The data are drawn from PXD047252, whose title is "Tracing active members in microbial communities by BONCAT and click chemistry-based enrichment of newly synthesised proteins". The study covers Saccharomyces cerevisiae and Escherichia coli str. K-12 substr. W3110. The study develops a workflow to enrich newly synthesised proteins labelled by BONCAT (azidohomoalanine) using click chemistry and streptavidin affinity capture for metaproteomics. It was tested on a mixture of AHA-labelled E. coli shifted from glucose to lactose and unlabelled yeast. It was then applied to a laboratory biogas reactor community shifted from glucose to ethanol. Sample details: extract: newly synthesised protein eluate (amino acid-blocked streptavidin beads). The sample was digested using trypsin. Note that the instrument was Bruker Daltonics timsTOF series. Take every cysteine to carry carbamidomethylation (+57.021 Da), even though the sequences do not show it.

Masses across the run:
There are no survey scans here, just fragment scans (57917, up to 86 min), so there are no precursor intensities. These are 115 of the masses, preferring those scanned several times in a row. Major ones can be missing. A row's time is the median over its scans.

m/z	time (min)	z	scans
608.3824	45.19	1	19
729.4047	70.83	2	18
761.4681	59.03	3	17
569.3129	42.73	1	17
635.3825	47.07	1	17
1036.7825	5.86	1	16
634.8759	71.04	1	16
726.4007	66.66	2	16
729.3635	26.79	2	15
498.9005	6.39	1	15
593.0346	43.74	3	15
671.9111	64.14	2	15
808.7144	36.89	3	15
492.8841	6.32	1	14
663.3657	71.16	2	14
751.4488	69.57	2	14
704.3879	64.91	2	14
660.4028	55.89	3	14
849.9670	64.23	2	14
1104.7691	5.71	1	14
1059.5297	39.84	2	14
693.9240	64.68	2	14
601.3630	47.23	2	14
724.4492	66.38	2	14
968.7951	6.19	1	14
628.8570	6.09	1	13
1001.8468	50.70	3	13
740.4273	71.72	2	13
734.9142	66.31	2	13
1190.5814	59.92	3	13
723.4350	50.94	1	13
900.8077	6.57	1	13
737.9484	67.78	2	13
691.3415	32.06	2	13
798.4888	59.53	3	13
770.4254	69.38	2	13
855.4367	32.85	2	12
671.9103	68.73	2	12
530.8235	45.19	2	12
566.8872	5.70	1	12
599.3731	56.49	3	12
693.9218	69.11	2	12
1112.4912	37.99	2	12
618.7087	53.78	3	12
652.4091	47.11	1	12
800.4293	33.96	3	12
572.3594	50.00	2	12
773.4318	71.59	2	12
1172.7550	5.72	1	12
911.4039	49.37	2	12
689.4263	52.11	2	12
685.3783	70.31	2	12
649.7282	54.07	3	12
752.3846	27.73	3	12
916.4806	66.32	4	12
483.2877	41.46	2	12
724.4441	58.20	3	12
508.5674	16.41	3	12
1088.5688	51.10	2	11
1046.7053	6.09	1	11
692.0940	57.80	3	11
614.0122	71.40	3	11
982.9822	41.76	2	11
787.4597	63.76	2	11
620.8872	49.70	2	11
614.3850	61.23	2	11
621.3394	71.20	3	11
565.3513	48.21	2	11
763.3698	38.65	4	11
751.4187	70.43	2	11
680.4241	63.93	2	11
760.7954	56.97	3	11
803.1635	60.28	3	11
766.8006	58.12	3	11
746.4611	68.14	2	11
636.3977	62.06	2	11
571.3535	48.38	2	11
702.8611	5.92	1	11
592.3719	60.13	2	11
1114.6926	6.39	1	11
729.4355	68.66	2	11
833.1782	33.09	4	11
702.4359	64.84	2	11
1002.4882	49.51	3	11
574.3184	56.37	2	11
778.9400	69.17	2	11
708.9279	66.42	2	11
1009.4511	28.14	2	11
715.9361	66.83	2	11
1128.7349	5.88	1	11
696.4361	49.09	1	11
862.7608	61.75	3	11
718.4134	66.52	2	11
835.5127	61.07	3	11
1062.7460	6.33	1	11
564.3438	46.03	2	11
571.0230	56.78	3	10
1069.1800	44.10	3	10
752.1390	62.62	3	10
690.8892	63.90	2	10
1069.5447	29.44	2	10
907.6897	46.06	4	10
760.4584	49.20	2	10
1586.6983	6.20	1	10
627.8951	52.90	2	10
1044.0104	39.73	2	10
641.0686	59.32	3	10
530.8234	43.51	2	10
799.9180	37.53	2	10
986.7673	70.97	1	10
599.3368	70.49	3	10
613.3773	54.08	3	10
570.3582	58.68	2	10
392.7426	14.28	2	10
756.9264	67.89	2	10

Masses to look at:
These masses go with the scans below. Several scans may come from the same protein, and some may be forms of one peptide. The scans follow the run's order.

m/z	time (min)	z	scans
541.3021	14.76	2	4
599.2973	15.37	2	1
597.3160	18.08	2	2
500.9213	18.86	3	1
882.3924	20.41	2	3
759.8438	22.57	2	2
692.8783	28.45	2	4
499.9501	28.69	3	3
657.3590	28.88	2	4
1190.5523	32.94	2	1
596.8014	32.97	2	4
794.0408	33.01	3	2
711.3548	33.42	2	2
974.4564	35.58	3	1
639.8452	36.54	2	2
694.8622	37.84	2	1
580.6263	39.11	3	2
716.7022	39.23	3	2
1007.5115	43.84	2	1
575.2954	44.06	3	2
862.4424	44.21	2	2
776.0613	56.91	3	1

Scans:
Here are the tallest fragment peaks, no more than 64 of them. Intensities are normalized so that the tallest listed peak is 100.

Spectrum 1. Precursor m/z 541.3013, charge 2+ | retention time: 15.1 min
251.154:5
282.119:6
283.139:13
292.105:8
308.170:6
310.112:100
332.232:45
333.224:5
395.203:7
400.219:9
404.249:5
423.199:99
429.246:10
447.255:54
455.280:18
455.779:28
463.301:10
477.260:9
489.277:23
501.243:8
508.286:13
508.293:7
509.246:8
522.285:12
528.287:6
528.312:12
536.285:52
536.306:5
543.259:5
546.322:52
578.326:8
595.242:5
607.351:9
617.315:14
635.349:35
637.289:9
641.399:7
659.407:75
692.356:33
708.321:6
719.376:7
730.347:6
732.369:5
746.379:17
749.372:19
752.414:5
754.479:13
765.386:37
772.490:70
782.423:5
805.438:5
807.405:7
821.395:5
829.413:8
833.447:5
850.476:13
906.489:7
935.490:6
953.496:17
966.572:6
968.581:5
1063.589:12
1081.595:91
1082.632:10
Peak assignments: none made
Match: no reliable match

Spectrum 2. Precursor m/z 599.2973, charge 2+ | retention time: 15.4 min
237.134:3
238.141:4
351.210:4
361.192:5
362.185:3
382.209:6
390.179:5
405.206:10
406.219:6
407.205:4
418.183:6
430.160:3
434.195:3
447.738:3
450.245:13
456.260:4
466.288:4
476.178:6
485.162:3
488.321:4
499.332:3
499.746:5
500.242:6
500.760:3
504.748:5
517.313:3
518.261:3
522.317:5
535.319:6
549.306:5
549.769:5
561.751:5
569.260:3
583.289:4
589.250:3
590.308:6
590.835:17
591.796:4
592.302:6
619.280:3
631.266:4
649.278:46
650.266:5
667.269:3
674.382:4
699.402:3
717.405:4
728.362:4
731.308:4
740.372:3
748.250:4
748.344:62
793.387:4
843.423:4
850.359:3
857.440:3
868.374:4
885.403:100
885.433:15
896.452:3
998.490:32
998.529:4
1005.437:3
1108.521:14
Peak assignments: 405.206 = y3 +TER; 649.278 = y5 +ED; 748.344 = y6 +V; 885.403 = y7 +H; 998.490 = y8 +I; 499.746 = y8^2; 450.245 = b4; 549.306 = b5 +V; 793.387 = b7 +ED; 631.266 = y5-H2O; 731.308 = y6-NH3; 868.374 = y7-NH3; 434.195 = y7-H2O^2; 1108.521 = y9-H2O; 237.134 = int HV
Match: AQIHVEDTER
ID confidence: 0.99
Could also be: -
Source protein: Pyrimidine-specific ribonucleoside hydrolase RihA (rihA, Q8XBL8)

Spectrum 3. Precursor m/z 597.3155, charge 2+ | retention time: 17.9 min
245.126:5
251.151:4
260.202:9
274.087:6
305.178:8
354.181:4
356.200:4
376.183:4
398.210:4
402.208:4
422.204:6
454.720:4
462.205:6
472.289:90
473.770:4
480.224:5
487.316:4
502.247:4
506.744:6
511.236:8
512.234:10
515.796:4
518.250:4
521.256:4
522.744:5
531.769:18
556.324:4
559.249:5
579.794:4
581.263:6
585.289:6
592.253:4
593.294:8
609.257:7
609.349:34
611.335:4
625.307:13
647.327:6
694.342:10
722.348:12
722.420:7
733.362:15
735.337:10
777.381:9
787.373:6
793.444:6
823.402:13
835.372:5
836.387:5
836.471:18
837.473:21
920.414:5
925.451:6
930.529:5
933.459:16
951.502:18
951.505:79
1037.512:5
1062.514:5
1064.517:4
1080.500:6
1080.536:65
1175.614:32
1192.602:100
Peak assignments: 472.289 = y4; 609.349 = y5 +H; 305.178 = y5^2; 836.471 = y8 +GGL; 951.502 = y9 +N[+0.9840]; 1080.536 = y10 +E; 585.289 = b6; 722.348 = b7 +H; 531.769 = y10-H2O^2
Match: IEN[+0.9840]GGLHPVTR
ID confidence: 0.98
Could also be: -
Source protein: Phenylalanine--tRNA ligase alpha subunit (pheS, P08312)

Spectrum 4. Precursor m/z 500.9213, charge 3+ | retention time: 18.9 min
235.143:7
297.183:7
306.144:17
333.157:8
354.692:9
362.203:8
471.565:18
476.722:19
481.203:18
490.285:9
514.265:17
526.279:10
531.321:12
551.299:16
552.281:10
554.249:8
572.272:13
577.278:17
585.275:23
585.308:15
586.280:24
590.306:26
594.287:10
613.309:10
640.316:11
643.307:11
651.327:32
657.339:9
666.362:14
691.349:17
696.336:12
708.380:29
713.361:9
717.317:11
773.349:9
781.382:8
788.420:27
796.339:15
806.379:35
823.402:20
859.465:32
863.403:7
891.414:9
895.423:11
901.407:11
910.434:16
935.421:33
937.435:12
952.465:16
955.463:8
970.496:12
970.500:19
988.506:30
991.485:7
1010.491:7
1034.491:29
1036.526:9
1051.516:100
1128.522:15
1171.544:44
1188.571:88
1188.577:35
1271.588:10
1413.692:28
Relative to scan 2, this peptide measures about 303.16 Da heavier. Shifted by that mass, divided by the ion's charge: that scan's y3 to 708.380 (y5 here), y6 to 1051.516 (y8 here), y7 to 1188.577 (y9 here), y8^2 to 651.327 (y10^2 here).
Peak assignments: 708.380 = y5; 354.692 = y5^2; 823.402 = y6 +D; 952.465 = y7 +E; 476.722 = y7^2; 1051.516 = y8 +V; 1188.577 = y9 +H; 651.327 = y10^2 +I; 590.306 = y4-NH3; 691.349 = y5-NH3; 806.379 = y6-NH3; 935.421 = y7-NH3; 1034.491 = y8-NH3; 1171.544 = y9-NH3; 586.280 = y9-NH3^2; 481.203 = int HVED
Match: AQIHVEDTERFR
ID confidence: 0.99
Could also be: -
Source protein: Pyrimidine-specific ribonucleoside hydrolase RihA (rihA, Q8XBL8)

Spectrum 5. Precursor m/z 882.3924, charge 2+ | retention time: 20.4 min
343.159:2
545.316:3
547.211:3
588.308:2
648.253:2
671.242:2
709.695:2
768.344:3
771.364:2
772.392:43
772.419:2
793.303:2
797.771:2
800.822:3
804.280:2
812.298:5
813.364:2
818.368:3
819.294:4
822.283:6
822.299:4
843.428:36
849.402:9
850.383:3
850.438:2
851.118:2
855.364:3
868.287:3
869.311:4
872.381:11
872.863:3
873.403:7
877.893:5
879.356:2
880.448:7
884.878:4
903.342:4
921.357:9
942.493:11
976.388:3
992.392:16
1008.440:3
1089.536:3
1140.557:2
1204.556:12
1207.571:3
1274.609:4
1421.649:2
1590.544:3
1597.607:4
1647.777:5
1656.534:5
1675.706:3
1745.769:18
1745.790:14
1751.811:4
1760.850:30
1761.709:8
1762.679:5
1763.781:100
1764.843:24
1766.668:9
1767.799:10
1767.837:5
Peak assignments: 588.308 = y6; 772.392 = y8 +PS; 843.428 = y9 +A; 942.493 = y10 +V; 1089.536 = y11 +M[+15.9949]; 1204.556 = y12 +D; 818.368 = y17^2; 822.299 = b9; 921.357 = b10 +V; 992.392 = b11 +A; 1140.557 = y12-CH4SO; 804.280 = b9-H2O; 903.342 = b10-H2O; 1763.781 = prec
Match: GATSDGADM[+15.9949]VAPSGEGAVR
ID confidence: 0.90
Could also be: -
Source protein: 3-oxoacyl-[acyl-carrier-protein] synthase 1 (fabB, P0A953)

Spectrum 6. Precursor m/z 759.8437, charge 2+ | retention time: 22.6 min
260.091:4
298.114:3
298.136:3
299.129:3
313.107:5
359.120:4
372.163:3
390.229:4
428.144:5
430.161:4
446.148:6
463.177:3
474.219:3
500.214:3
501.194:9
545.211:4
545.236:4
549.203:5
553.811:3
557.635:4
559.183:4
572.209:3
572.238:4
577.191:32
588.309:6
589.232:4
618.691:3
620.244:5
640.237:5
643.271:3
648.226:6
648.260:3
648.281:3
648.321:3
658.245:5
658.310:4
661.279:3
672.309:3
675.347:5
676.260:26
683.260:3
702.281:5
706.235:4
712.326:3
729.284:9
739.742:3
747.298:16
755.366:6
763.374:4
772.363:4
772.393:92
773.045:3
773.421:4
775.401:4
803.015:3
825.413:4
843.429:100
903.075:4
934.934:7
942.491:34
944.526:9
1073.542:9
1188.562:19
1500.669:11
Compared with scan 5, the neutral mass is about 245.10 Da lighter. The peaks in common include scan 5's y6, y8, y9 and y10. Shifted by that mass: that scan's b9 to 577.191 (b6 here), b10 to 676.260 (b7 here), b11 to 747.298 (b8 here).
Peak assignments: 588.309 = y6; 675.347 = y7 +S; 772.393 = y8 +P; 843.429 = y9 +A; 942.491 = y10 +V; 1073.542 = y11 +M; 1188.562 = y12 +D; 260.091 = b3 +SDG; 446.148 = b5 +AD; 577.191 = b6 +M; 676.260 = b7 +V; 747.298 = b8 +A; 658.310 = y7-NH3; 755.366 = y8-NH3; 825.413 = y9-H2O; 428.144 = b5-H2O; 559.183 = b6-H2O; 658.245 = b7-H2O; 729.284 = b8-H2O; 648.260 = a7; 359.120 = int DGAD
Match: SDGADMVAPSGEGAVR
ID confidence: 0.99
Could also be: -
Source protein: 3-oxoacyl-[acyl-carrier-protein] synthase 1 (fabB, P0A953)

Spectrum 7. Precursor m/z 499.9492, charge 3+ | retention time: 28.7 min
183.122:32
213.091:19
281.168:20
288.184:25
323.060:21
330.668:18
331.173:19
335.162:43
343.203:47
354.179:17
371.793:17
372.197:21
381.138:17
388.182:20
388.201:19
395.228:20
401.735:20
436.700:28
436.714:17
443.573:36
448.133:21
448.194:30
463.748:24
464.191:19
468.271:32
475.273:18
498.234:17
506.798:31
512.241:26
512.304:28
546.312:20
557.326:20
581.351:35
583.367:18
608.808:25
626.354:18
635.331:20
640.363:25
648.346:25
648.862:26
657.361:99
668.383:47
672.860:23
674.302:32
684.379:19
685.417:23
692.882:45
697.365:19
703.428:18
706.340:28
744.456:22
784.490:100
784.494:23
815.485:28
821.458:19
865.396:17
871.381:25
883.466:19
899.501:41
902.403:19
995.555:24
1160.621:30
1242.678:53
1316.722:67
Peak assignments: 685.417 = y6; 343.203 = y6^2; 784.490 = y7 +V; 899.501 = y8 +D; 506.798 = y9^2 +I; 557.326 = y10^2 +T; 1242.678 = y11 +E; 657.361 = y12^2 +A; 692.882 = y13^2 +A; 468.271 = y4-NH3; 581.351 = y5-NH3; 668.383 = y6-NH3; 648.346 = y12-H2O^2; 684.379 = y13-NH3^2; 995.555 = b10-H2O
Match: LAAETIDVSLPGRR
ID confidence: 0.99
Could also be: -
Source protein: Phenylalanine--tRNA ligase alpha subunit (pheS, P08312)

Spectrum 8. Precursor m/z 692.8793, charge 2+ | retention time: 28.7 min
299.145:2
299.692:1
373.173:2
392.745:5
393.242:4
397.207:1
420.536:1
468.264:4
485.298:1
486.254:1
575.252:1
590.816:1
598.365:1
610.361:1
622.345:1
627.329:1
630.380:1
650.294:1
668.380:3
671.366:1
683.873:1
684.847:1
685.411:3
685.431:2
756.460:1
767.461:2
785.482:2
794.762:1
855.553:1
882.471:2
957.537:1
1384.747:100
Peak assignments: 485.298 = y4; 685.411 = y6 +SL; 392.745 = y7^2 +V; 373.173 = b4; 486.254 = b5 +I; 468.264 = y4-NH3; 668.380 = y6-NH3; 767.461 = y7-NH3; 882.471 = b9-H2O; 683.873 = prec-H2O^2
Match: AAETIDVSLPGRR
ID confidence: 0.90
Could also be: -
Source protein: Phenylalanine--tRNA ligase alpha subunit (pheS, P08312)

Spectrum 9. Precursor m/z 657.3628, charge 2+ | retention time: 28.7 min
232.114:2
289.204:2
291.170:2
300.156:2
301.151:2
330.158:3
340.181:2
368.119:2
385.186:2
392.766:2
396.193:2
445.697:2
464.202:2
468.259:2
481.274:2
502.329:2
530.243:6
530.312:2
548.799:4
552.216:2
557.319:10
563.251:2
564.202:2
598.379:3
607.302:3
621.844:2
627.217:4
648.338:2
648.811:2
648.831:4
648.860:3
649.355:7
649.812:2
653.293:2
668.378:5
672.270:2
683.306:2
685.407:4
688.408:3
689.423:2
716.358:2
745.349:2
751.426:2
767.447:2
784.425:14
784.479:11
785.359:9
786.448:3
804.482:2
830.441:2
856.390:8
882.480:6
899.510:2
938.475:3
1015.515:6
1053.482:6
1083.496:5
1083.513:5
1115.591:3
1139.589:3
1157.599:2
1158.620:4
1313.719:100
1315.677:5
Relative to scan 7, this peptide measures about 184.11 Da lighter. The peaks in common include scan 7's y6, y7, y8 and y10^2.
Peak assignments: 598.379 = y5; 685.407 = y6 +S; 784.479 = y7 +V; 899.510 = y8 +D; 557.319 = y10^2 +TI; 621.844 = y11^2 +E; 530.243 = b5; 716.358 = b7 +VS; 1139.589 = b11; 468.259 = y4-NH3; 668.378 = y6-NH3; 767.447 = y7-NH3; 882.480 = y8-NH3; 548.799 = y10-NH3^2; 648.860 = prec-NH3^2; 1313.719 = prec
Match: AETIDVSLPGRR
ID confidence: 0.99
Could also be: -
Source protein: Phenylalanine--tRNA ligase alpha subunit (pheS, P08312)

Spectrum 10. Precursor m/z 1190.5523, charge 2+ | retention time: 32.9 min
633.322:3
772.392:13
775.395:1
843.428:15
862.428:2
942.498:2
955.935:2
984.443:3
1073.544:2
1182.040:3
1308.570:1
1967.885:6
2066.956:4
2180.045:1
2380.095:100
Relative to scan 6, the neutral mass is about 861.42 Da heavier. Shared peaks include that scan's y8, y9, y10 and y11.
Peak assignments: 772.392 = y8; 843.428 = y9 +A; 942.498 = y10 +V; 1073.544 = y11 +M; 955.935 = y20^2; 1967.885 = y21 +G; 984.443 = y21^2; 2066.956 = y22 +V; 2180.045 = y23 +I; 633.322 = b6; 862.428 = b9 +GAT; 1182.040 = prec-NH3^2
Match: AEIVGYGATSDGADMVAPSGEGAVR
ID confidence: 0.90
Could also be: -
Source protein: 3-oxoacyl-[acyl-carrier-protein] synthase 1 (fabB, P0A953)

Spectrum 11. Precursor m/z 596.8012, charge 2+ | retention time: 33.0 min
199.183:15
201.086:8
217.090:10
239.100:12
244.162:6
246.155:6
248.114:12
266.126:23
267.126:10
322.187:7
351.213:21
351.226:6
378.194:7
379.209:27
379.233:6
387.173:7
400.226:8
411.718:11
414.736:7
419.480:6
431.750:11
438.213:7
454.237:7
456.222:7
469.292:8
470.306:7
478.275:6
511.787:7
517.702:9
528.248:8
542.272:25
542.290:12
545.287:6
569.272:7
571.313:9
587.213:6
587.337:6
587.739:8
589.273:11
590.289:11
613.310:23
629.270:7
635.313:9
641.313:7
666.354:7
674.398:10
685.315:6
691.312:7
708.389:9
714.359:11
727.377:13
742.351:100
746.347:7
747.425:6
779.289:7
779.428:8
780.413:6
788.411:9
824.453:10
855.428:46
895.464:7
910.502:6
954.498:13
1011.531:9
Peak assignments: 239.100 = y2 +GY; 266.126 = b3 +GAH; 379.209 = b4 +I; 542.272 = b5 +Y; 613.310 = b6 +A; 742.351 = b7 +E; 855.428 = b8 +I; 954.498 = b9 +V; 1011.531 = b10 +G; 248.114 = b3-H2O; 351.213 = a4; 714.359 = a7; 322.187 = int AHI
Match: GAHIYAEIVGY
ID confidence: 0.99
Could also be: -
Source protein: 3-oxoacyl-[acyl-carrier-protein] synthase 1 (fabB, P0A953)

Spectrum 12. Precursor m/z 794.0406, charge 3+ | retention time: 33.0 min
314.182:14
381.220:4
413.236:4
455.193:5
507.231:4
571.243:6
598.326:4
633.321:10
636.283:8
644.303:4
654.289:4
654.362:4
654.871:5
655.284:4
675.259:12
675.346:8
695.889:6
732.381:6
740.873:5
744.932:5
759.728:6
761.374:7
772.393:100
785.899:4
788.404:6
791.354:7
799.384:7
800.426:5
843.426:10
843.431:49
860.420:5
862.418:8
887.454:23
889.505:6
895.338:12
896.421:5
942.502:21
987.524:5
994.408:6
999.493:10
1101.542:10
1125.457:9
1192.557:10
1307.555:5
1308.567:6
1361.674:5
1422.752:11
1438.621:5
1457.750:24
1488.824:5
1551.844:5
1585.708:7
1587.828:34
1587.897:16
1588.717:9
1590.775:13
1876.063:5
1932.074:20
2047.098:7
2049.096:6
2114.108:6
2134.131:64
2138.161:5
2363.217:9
Same neutral mass as scan 10, in a different charge state and at about the same time. Shared peaks include scan 10's b6, b9, y8, y9 and y10.
Peak assignments: 675.346 = y7; 772.393 = y8 +P; 843.431 = y9 +A; 942.502 = y10 +V; 413.236 = b4; 633.321 = b6 +GY; 761.374 = b8 +GA; 862.418 = b9 +T; 1192.557 = b13; 1307.555 = b14 +D; 1438.621 = b15 +M; 1308.567 = b14 13C
Match: AEIVGYGATSDGADMVAPSGEGAVR
ID confidence: 0.90
Could also be: -
Source protein: 3-oxoacyl-[acyl-carrier-protein] synthase 1 (fabB, P0A953)

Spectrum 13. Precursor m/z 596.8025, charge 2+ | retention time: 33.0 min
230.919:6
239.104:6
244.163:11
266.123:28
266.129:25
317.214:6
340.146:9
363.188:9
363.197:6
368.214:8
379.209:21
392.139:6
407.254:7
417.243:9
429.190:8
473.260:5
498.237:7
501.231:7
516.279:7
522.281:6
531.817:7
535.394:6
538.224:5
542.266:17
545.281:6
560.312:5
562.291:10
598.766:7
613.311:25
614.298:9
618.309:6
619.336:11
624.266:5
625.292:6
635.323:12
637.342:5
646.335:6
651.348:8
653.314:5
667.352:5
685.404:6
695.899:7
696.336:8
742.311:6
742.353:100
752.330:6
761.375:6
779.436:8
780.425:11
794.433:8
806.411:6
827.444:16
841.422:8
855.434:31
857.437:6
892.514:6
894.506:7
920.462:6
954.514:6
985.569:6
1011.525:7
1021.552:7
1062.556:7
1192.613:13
The same precursor as scan 11 and at about the same time. Recurring here: scan 11's b4, b5, b6, b7, b8, b9, b10 and y2.
Peak assignments: 239.104 = y2 +GY; 651.348 = y6; 266.123 = b3 +GAH; 379.209 = b4 +I; 542.266 = b5 +Y; 613.311 = b6 +A; 742.353 = b7 +E; 855.434 = b8 +I; 954.514 = b9 +V; 1011.525 = b10 +G; 562.291 = y5-H2O; 827.444 = a8
Match: GAHIYAEIVGY
ID confidence: 0.99
Could also be: -
Source protein: 3-oxoacyl-[acyl-carrier-protein] synthase 1 (fabB, P0A953)

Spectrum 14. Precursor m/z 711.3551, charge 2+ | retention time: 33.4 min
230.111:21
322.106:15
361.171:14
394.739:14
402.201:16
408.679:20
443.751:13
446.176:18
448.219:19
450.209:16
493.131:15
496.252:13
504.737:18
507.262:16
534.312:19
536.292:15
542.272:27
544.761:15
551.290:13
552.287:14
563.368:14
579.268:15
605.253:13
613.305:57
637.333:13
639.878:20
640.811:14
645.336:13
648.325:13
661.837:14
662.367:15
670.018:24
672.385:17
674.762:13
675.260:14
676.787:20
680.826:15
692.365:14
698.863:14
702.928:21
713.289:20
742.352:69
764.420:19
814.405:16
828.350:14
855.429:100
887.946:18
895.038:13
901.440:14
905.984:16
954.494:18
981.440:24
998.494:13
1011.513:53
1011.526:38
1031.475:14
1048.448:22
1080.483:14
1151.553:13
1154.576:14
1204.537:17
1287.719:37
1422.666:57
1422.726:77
Compared with scan 13, the neutral mass is about 229.11 Da heavier. Recurring here: that scan's b5, b6, b7, b8, b9 and b10.
Peak assignments: 542.272 = b5; 613.305 = b6 +A; 742.352 = b7 +E; 855.429 = b8 +I; 954.494 = b9 +V; 1011.526 = b10 +G; 230.111 = y3-H2O
Match: GAHIYAEIVGYGAT
ID confidence: 0.80
Could also be: -
Source protein: 3-oxoacyl-[acyl-carrier-protein] synthase 1 (fabB, P0A953), if the peptide is right

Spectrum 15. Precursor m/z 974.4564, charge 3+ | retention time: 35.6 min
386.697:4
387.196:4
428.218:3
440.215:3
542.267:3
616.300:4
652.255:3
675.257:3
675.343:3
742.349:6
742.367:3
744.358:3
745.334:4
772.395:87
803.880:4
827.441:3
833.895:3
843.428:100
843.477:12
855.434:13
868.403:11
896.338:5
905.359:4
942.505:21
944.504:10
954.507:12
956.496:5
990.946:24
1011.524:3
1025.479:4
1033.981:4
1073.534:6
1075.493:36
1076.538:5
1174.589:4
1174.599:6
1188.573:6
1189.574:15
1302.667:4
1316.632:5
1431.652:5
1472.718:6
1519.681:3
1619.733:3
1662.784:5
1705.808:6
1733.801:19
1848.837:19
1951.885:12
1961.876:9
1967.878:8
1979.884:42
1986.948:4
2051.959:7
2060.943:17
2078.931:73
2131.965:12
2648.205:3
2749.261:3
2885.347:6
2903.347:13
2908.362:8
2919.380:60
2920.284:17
Compared with scan 12, this peptide measures about 541.25 Da heavier. The peaks in common include scan 12's y7, y8, y9 and y10. Shifted by that mass: that scan's b6 to 1174.589 (b11 here), b13 to 1733.801 (b18 here), b14 to 1848.837 (b19 here), b15 to 1979.884 (b20 here).
Peak assignments: 675.343 = y7; 772.395 = y8 +P; 386.697 = y8^2; 843.428 = y9 +A; 942.505 = y10 +V; 1073.534 = y11 +M; 1188.573 = y12 +D; 1316.632 = y14 +GA; 1431.652 = y15 +D; 1619.733 = y17 +TS; 1967.878 = y21; 1033.981 = y22^2 +V; 542.267 = b5; 742.349 = b7 +AE; 855.434 = b8 +I; 428.218 = b8^2; 954.507 = b9 +V; 1011.524 = b10 +G; 1174.589 = b11 +Y; 616.300 = b12^2 +G; 1302.667 = b13 +A; 1662.784 = b17; 1733.801 = b18 +A; 1848.837 = b19 +D; 1979.884 = b20 +M; 2078.931 = b21 +V; 1075.493 = b22^2 +A; 2648.205 = b28; 1025.479 = y22-NH3^2; 1472.718 = b15-H2O; 1961.876 = b20-H2O; 2060.943 = b21-H2O; 2131.965 = b22-H2O; 827.441 = a8; 1705.808 = a18; 1951.885 = a20
Match: GAHIYAEIVGYGATSDGADMVAPSGEGAVR
ID confidence: 0.99
Could also be: -
Source protein: 3-oxoacyl-[acyl-carrier-protein] synthase 1 (fabB, P0A953)

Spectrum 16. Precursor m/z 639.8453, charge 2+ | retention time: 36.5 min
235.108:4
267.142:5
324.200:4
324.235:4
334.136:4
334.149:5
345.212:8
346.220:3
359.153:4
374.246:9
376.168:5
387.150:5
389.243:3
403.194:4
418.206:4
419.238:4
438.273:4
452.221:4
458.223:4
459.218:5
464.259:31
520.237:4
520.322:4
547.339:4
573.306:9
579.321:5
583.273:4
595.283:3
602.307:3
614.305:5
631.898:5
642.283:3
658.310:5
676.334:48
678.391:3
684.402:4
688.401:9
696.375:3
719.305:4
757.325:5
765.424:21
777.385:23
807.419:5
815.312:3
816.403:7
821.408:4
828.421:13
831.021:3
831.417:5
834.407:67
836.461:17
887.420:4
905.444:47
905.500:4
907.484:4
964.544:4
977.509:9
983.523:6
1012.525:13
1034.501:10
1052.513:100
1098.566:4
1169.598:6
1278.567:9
Peak assignments: 464.259 = y4; 676.334 = y6 +PD; 777.385 = y7 +T; 834.407 = y8 +G; 905.444 = y9 +A; 1052.513 = y10 +F; 374.246 = b3 +IIF; 816.403 = y8-H2O; 1034.501 = y10-H2O; 334.136 = int DFA
Match: IIFAGTPDFAAR
ID confidence: 0.99
Could also be: -
Source protein: Methionyl-tRNA formyltransferase (fmt, Q8X8F1)
Likely also present: VKDDLQELAVVESFPTK/3 at m/z 640.01, with 345.212 = y3; 458.223 = b4; 807.419 = y7; 1012.525 = b9

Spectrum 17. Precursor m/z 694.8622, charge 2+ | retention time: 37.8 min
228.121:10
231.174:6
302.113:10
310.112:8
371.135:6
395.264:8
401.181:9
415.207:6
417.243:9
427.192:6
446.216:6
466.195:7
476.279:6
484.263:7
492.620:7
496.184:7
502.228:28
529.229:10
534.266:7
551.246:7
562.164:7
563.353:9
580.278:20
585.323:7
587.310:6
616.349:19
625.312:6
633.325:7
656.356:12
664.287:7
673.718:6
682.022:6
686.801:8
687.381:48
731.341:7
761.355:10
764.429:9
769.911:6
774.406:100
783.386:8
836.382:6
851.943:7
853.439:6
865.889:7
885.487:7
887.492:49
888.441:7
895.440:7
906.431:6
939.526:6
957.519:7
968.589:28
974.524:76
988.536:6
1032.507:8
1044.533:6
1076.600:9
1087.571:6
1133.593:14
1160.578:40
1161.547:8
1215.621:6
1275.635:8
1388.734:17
Peak assignments: 417.243 = y3 +LER; 616.349 = y5 +AQ; 687.381 = y6 +A; 774.406 = y7 +S; 887.492 = y8 +L; 974.524 = y9 +S; 1275.635 = y11 +DW; 502.228 = b4; 957.519 = y9-NH3; 302.113 = int DW
Match: IDWSLSAAQLER
ID confidence: 0.99
Could also be: -
Source protein: Methionyl-tRNA formyltransferase (fmt, Q8X8F1)

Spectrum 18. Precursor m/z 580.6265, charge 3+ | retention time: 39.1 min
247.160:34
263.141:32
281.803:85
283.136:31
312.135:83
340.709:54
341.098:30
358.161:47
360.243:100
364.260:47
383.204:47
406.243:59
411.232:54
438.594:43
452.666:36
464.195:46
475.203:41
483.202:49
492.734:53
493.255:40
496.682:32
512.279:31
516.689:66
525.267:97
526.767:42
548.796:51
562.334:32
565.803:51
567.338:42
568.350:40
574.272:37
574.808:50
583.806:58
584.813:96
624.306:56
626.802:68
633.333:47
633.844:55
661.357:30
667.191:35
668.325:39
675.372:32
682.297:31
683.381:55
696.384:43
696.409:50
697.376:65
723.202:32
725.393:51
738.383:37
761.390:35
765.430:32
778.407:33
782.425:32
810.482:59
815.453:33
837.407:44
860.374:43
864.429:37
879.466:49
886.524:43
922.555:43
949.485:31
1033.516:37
Peak assignments: 567.338 = y5; 696.384 = y6 +E; 583.806 = y10^2; 475.203 = b6; 574.272 = b7 +V; 525.267 = y9-H2O^2; 574.808 = y10-H2O^2; 738.383 = b9-CH4SO
Match: GGGGM[+15.9949]VVVEELEHALAR
ID confidence: 0.45
Could also be: -
Source protein: 3-oxoacyl-[acyl-carrier-protein] synthase 1 (fabB, P0A953), if the peptide is right

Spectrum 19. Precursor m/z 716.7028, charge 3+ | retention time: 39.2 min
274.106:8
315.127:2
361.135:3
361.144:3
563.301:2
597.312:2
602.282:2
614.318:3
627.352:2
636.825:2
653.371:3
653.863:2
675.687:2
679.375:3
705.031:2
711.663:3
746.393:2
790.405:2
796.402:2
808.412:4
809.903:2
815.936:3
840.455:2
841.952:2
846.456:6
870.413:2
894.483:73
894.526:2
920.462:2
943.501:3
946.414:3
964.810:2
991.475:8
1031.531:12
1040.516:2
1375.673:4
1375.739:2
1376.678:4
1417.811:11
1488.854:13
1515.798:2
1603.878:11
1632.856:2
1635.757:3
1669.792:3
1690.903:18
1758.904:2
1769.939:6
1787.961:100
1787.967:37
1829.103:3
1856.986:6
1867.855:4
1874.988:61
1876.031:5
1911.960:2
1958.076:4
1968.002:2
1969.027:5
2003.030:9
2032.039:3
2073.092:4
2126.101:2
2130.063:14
Peak assignments: 679.375 = y5; 808.412 = y6 +E; 1417.811 = y12; 1488.854 = y13 +A; 1603.878 = y14 +D; 1690.903 = y15 +S; 1787.967 = y16 +P; 894.483 = y16^2; 1874.988 = y17 +S; 274.106 = b3 +SGE; 361.135 = b4 +S; 790.405 = y6-H2O; 1769.939 = y16-H2O; 1856.986 = y17-H2O
Match: SGESPSDALLRGGIEYIEVR
ID confidence: 0.90
Could also be: -
Source protein: Glutamate--cysteine ligase (gshA, Q8X900)

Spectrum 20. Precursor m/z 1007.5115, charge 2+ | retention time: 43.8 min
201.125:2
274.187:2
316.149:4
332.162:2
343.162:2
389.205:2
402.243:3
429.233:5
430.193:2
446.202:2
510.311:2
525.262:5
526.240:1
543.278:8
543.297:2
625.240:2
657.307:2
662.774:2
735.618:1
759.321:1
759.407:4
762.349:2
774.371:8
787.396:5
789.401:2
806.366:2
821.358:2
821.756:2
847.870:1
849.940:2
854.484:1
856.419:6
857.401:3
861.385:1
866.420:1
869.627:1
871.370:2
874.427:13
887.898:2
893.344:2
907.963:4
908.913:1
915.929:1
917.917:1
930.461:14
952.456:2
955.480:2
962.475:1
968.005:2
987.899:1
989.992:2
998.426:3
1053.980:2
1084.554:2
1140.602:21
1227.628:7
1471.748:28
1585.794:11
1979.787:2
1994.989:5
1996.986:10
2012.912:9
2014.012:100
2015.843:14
Peak assignments: 274.187 = y2 +VR; 402.243 = y3 +Q; 774.371 = y6 +DEQ; 930.461 = y8 +GV; 1140.602 = y10 +PI; 1227.628 = y11 +S; 1471.748 = y13 +PF; 1585.794 = y14 +N; 849.940 = y15^2 +I; 201.125 = b2 +SL; 316.149 = b3 +D; 429.233 = b4 +I; 543.278 = b5 +N; 787.396 = b7 +PF; 874.427 = b8 +S; 1084.554 = b10 +PI; 955.480 = y17-NH3^2; 525.262 = b5-H2O; 856.419 = b8-H2O; 857.401 = b8-NH3; 2014.012 = prec; 332.162 = int PFS; 343.162 = int DIN; 446.202 = int NPFS
Match: SLDINPFSPIGVDEQQVR
ID confidence: 0.99
Could also be: -
Source protein: Glutamate--cysteine ligase (gshA, Q8X900)

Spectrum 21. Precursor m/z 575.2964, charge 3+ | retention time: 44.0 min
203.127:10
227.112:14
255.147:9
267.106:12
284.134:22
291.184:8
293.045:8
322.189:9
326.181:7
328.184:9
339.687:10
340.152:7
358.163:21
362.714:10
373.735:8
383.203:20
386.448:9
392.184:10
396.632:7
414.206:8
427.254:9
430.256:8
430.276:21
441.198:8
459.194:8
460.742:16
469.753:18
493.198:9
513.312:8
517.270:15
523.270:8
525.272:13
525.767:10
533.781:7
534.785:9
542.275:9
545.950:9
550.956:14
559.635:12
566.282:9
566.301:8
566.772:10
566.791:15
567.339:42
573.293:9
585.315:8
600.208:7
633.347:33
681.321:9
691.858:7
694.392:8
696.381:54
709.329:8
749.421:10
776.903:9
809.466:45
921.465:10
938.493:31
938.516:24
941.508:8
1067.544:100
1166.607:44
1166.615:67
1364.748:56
Peak assignments: 430.276 = y4; 567.339 = y5 +H; 696.381 = y6 +E; 809.466 = y7 +L; 938.516 = y8 +E; 469.753 = y8^2; 1067.544 = y9 +E; 1166.615 = y10 +V; 633.347 = y11^2 +V; 1364.748 = y12 +V; 776.903 = y14^2 +GM; 459.194 = b6; 339.687 = y6-H2O^2; 921.465 = y8-NH3; 460.742 = y8-H2O^2; 525.272 = y9-H2O^2; 525.767 = y9-NH3^2; 441.198 = b6-H2O; 267.106 = int EH; 322.189 = int HAL; 328.184 = int VVE; 340.152 = int VEE-H2O; 358.163 = int VEE; 427.254 = int VVVE
Match: GGGGMVVVEELEHALAR
ID confidence: 0.99
Could also be: -
Source protein: 3-oxoacyl-[acyl-carrier-protein] synthase 1 (fabB, P0A953)

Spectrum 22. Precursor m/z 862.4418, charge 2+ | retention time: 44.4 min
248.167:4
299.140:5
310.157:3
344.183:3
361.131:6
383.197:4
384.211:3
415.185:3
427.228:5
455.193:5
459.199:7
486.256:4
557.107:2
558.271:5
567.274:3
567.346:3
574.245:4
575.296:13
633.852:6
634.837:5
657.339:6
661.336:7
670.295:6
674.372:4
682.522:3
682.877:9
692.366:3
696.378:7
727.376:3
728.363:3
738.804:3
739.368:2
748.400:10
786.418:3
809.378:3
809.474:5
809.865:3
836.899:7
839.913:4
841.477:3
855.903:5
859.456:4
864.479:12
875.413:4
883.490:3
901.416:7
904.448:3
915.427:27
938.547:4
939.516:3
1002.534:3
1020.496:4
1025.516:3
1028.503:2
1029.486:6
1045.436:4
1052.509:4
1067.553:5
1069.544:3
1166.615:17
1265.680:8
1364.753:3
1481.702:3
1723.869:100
Same neutral mass as scan 21, in a different charge state and at about the same time. Shared peaks include scan 21's b6, y5, y6, y7, y9, y10 and y12.
Peak assignments: 567.346 = y5; 696.378 = y6 +E; 809.474 = y7 +L; 1067.553 = y9 +EE; 1166.615 = y10 +V; 1265.680 = y11 +V; 1364.753 = y12 +V; 682.877 = y12^2; 748.400 = y13^2 +M; 459.199 = b6; 558.271 = b7 +V; 657.339 = b8 +V; 915.427 = b10 +EE; 1028.503 = b11 +L; 575.296 = y10-NH3^2; 674.372 = y12-NH3^2; 1723.869 = prec
Match: GGGGMVVVEELEHALAR
ID confidence: 0.99
Could also be: -
Source protein: 3-oxoacyl-[acyl-carrier-protein] synthase 1 (fabB, P0A953)

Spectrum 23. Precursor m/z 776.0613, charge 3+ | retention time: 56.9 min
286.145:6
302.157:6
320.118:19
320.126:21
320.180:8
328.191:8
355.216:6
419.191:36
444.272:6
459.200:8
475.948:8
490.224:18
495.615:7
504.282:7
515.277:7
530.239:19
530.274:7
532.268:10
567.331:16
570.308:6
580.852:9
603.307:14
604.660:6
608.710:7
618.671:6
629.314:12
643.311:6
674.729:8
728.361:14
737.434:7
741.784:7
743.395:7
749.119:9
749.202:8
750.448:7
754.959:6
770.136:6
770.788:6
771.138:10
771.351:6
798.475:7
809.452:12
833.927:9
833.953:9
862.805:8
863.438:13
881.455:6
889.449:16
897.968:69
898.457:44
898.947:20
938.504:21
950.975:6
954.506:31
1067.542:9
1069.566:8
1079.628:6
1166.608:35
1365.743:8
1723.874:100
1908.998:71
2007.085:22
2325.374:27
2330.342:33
Compared with scan 21, this peptide measures about 602.29 Da heavier. The peaks in common include scan 21's y5, y7, y8, y9 and y10.
Peak assignments: 567.331 = y5; 809.452 = y7 +LE; 938.504 = y8 +E; 1067.542 = y9 +E; 1166.608 = y10 +V; 833.927 = y16^2; 1723.874 = y17 +G; 897.968 = y18^2 +A; 954.506 = y19^2 +I; 2007.085 = y20 +V; 320.126 = b3 +DGF; 419.191 = b4 +V; 532.268 = b5 +I; 603.307 = b6 +A; 889.449 = y18-NH3^2; 504.282 = a5
Match: DGFVIAGGGGMVVVEELEHALAR
ID confidence: 0.90
Could also be: -
Source protein: 3-oxoacyl-[acyl-carrier-protein] synthase 1 (fabB, P0A953)

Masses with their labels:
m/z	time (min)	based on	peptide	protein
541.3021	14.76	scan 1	unknown	-
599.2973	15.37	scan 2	AQIHVEDTER	rihA
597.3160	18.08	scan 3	IEN[+0.9840]GGLHPVTR	pheS
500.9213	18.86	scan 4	AQIHVEDTERFR	rihA
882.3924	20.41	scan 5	GATSDGADM[+15.9949]VAPSGEGAVR	fabB
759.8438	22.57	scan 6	SDGADMVAPSGEGAVR	fabB
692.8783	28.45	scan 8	AAETIDVSLPGRR	pheS
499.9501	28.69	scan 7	LAAETIDVSLPGRR	pheS
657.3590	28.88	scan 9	AETIDVSLPGRR	pheS
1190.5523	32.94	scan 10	AEIVGYGATSDGADMVAPSGEGAVR	fabB
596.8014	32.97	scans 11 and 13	GAHIYAEIVGY	fabB
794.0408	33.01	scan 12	AEIVGYGATSDGADMVAPSGEGAVR	fabB
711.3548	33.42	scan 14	GAHIYAEIVGYGAT (uncertain)	fabB, if the peptide is right
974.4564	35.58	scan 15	GAHIYAEIVGYGATSDGADMVAPSGEGAVR	fabB
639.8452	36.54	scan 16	IIFAGTPDFAAR	fmt
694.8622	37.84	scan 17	IDWSLSAAQLER	fmt
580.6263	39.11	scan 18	GGGGM[+15.9949]VVVEELEHALAR (only a guess)	fabB, if the peptide is right
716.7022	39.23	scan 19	SGESPSDALLRGGIEYIEVR	gshA
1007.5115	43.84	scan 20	SLDINPFSPIGVDEQQVR	gshA
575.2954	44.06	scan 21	GGGGMVVVEELEHALAR	fabB
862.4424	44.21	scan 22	GGGGMVVVEELEHALAR	fabB
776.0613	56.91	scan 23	DGFVIAGGGGMVVVEELEHALAR	fabB

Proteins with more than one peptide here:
- Scans 2 and 4: 2 peptides of Pyrimidine-specific ribonucleoside hydrolase RihA (rihA, Q8XBL8). These scans cover residues 195-206 of its 311 residues.
- Scans 3, 7, 8 and 9: 4 peptides of Phenylalanine--tRNA ligase alpha subunit (pheS, P08312). These scans cover residues 87-111 of its 327 residues.
- Scans 5, 6, 10, 11, 12, 13, 15, 21, 22 and 23: 7 peptides of 3-oxoacyl-[acyl-carrier-protein] synthase 1 (fabB, P0A953). These scans cover residues 227-279 of its 406 residues. Scans 14 and 18 may belong here too.
- Scans 16 and 17: 2 peptides of Methionyl-tRNA formyltransferase (fmt, Q8X8F1). These scans cover residues 7-18 and 215-226 of its 315 residues.
- Scans 19 and 20: 2 peptides of Glutamate--cysteine ligase (gshA, Q8X900). These scans cover residues 311-348 of its 518 residues.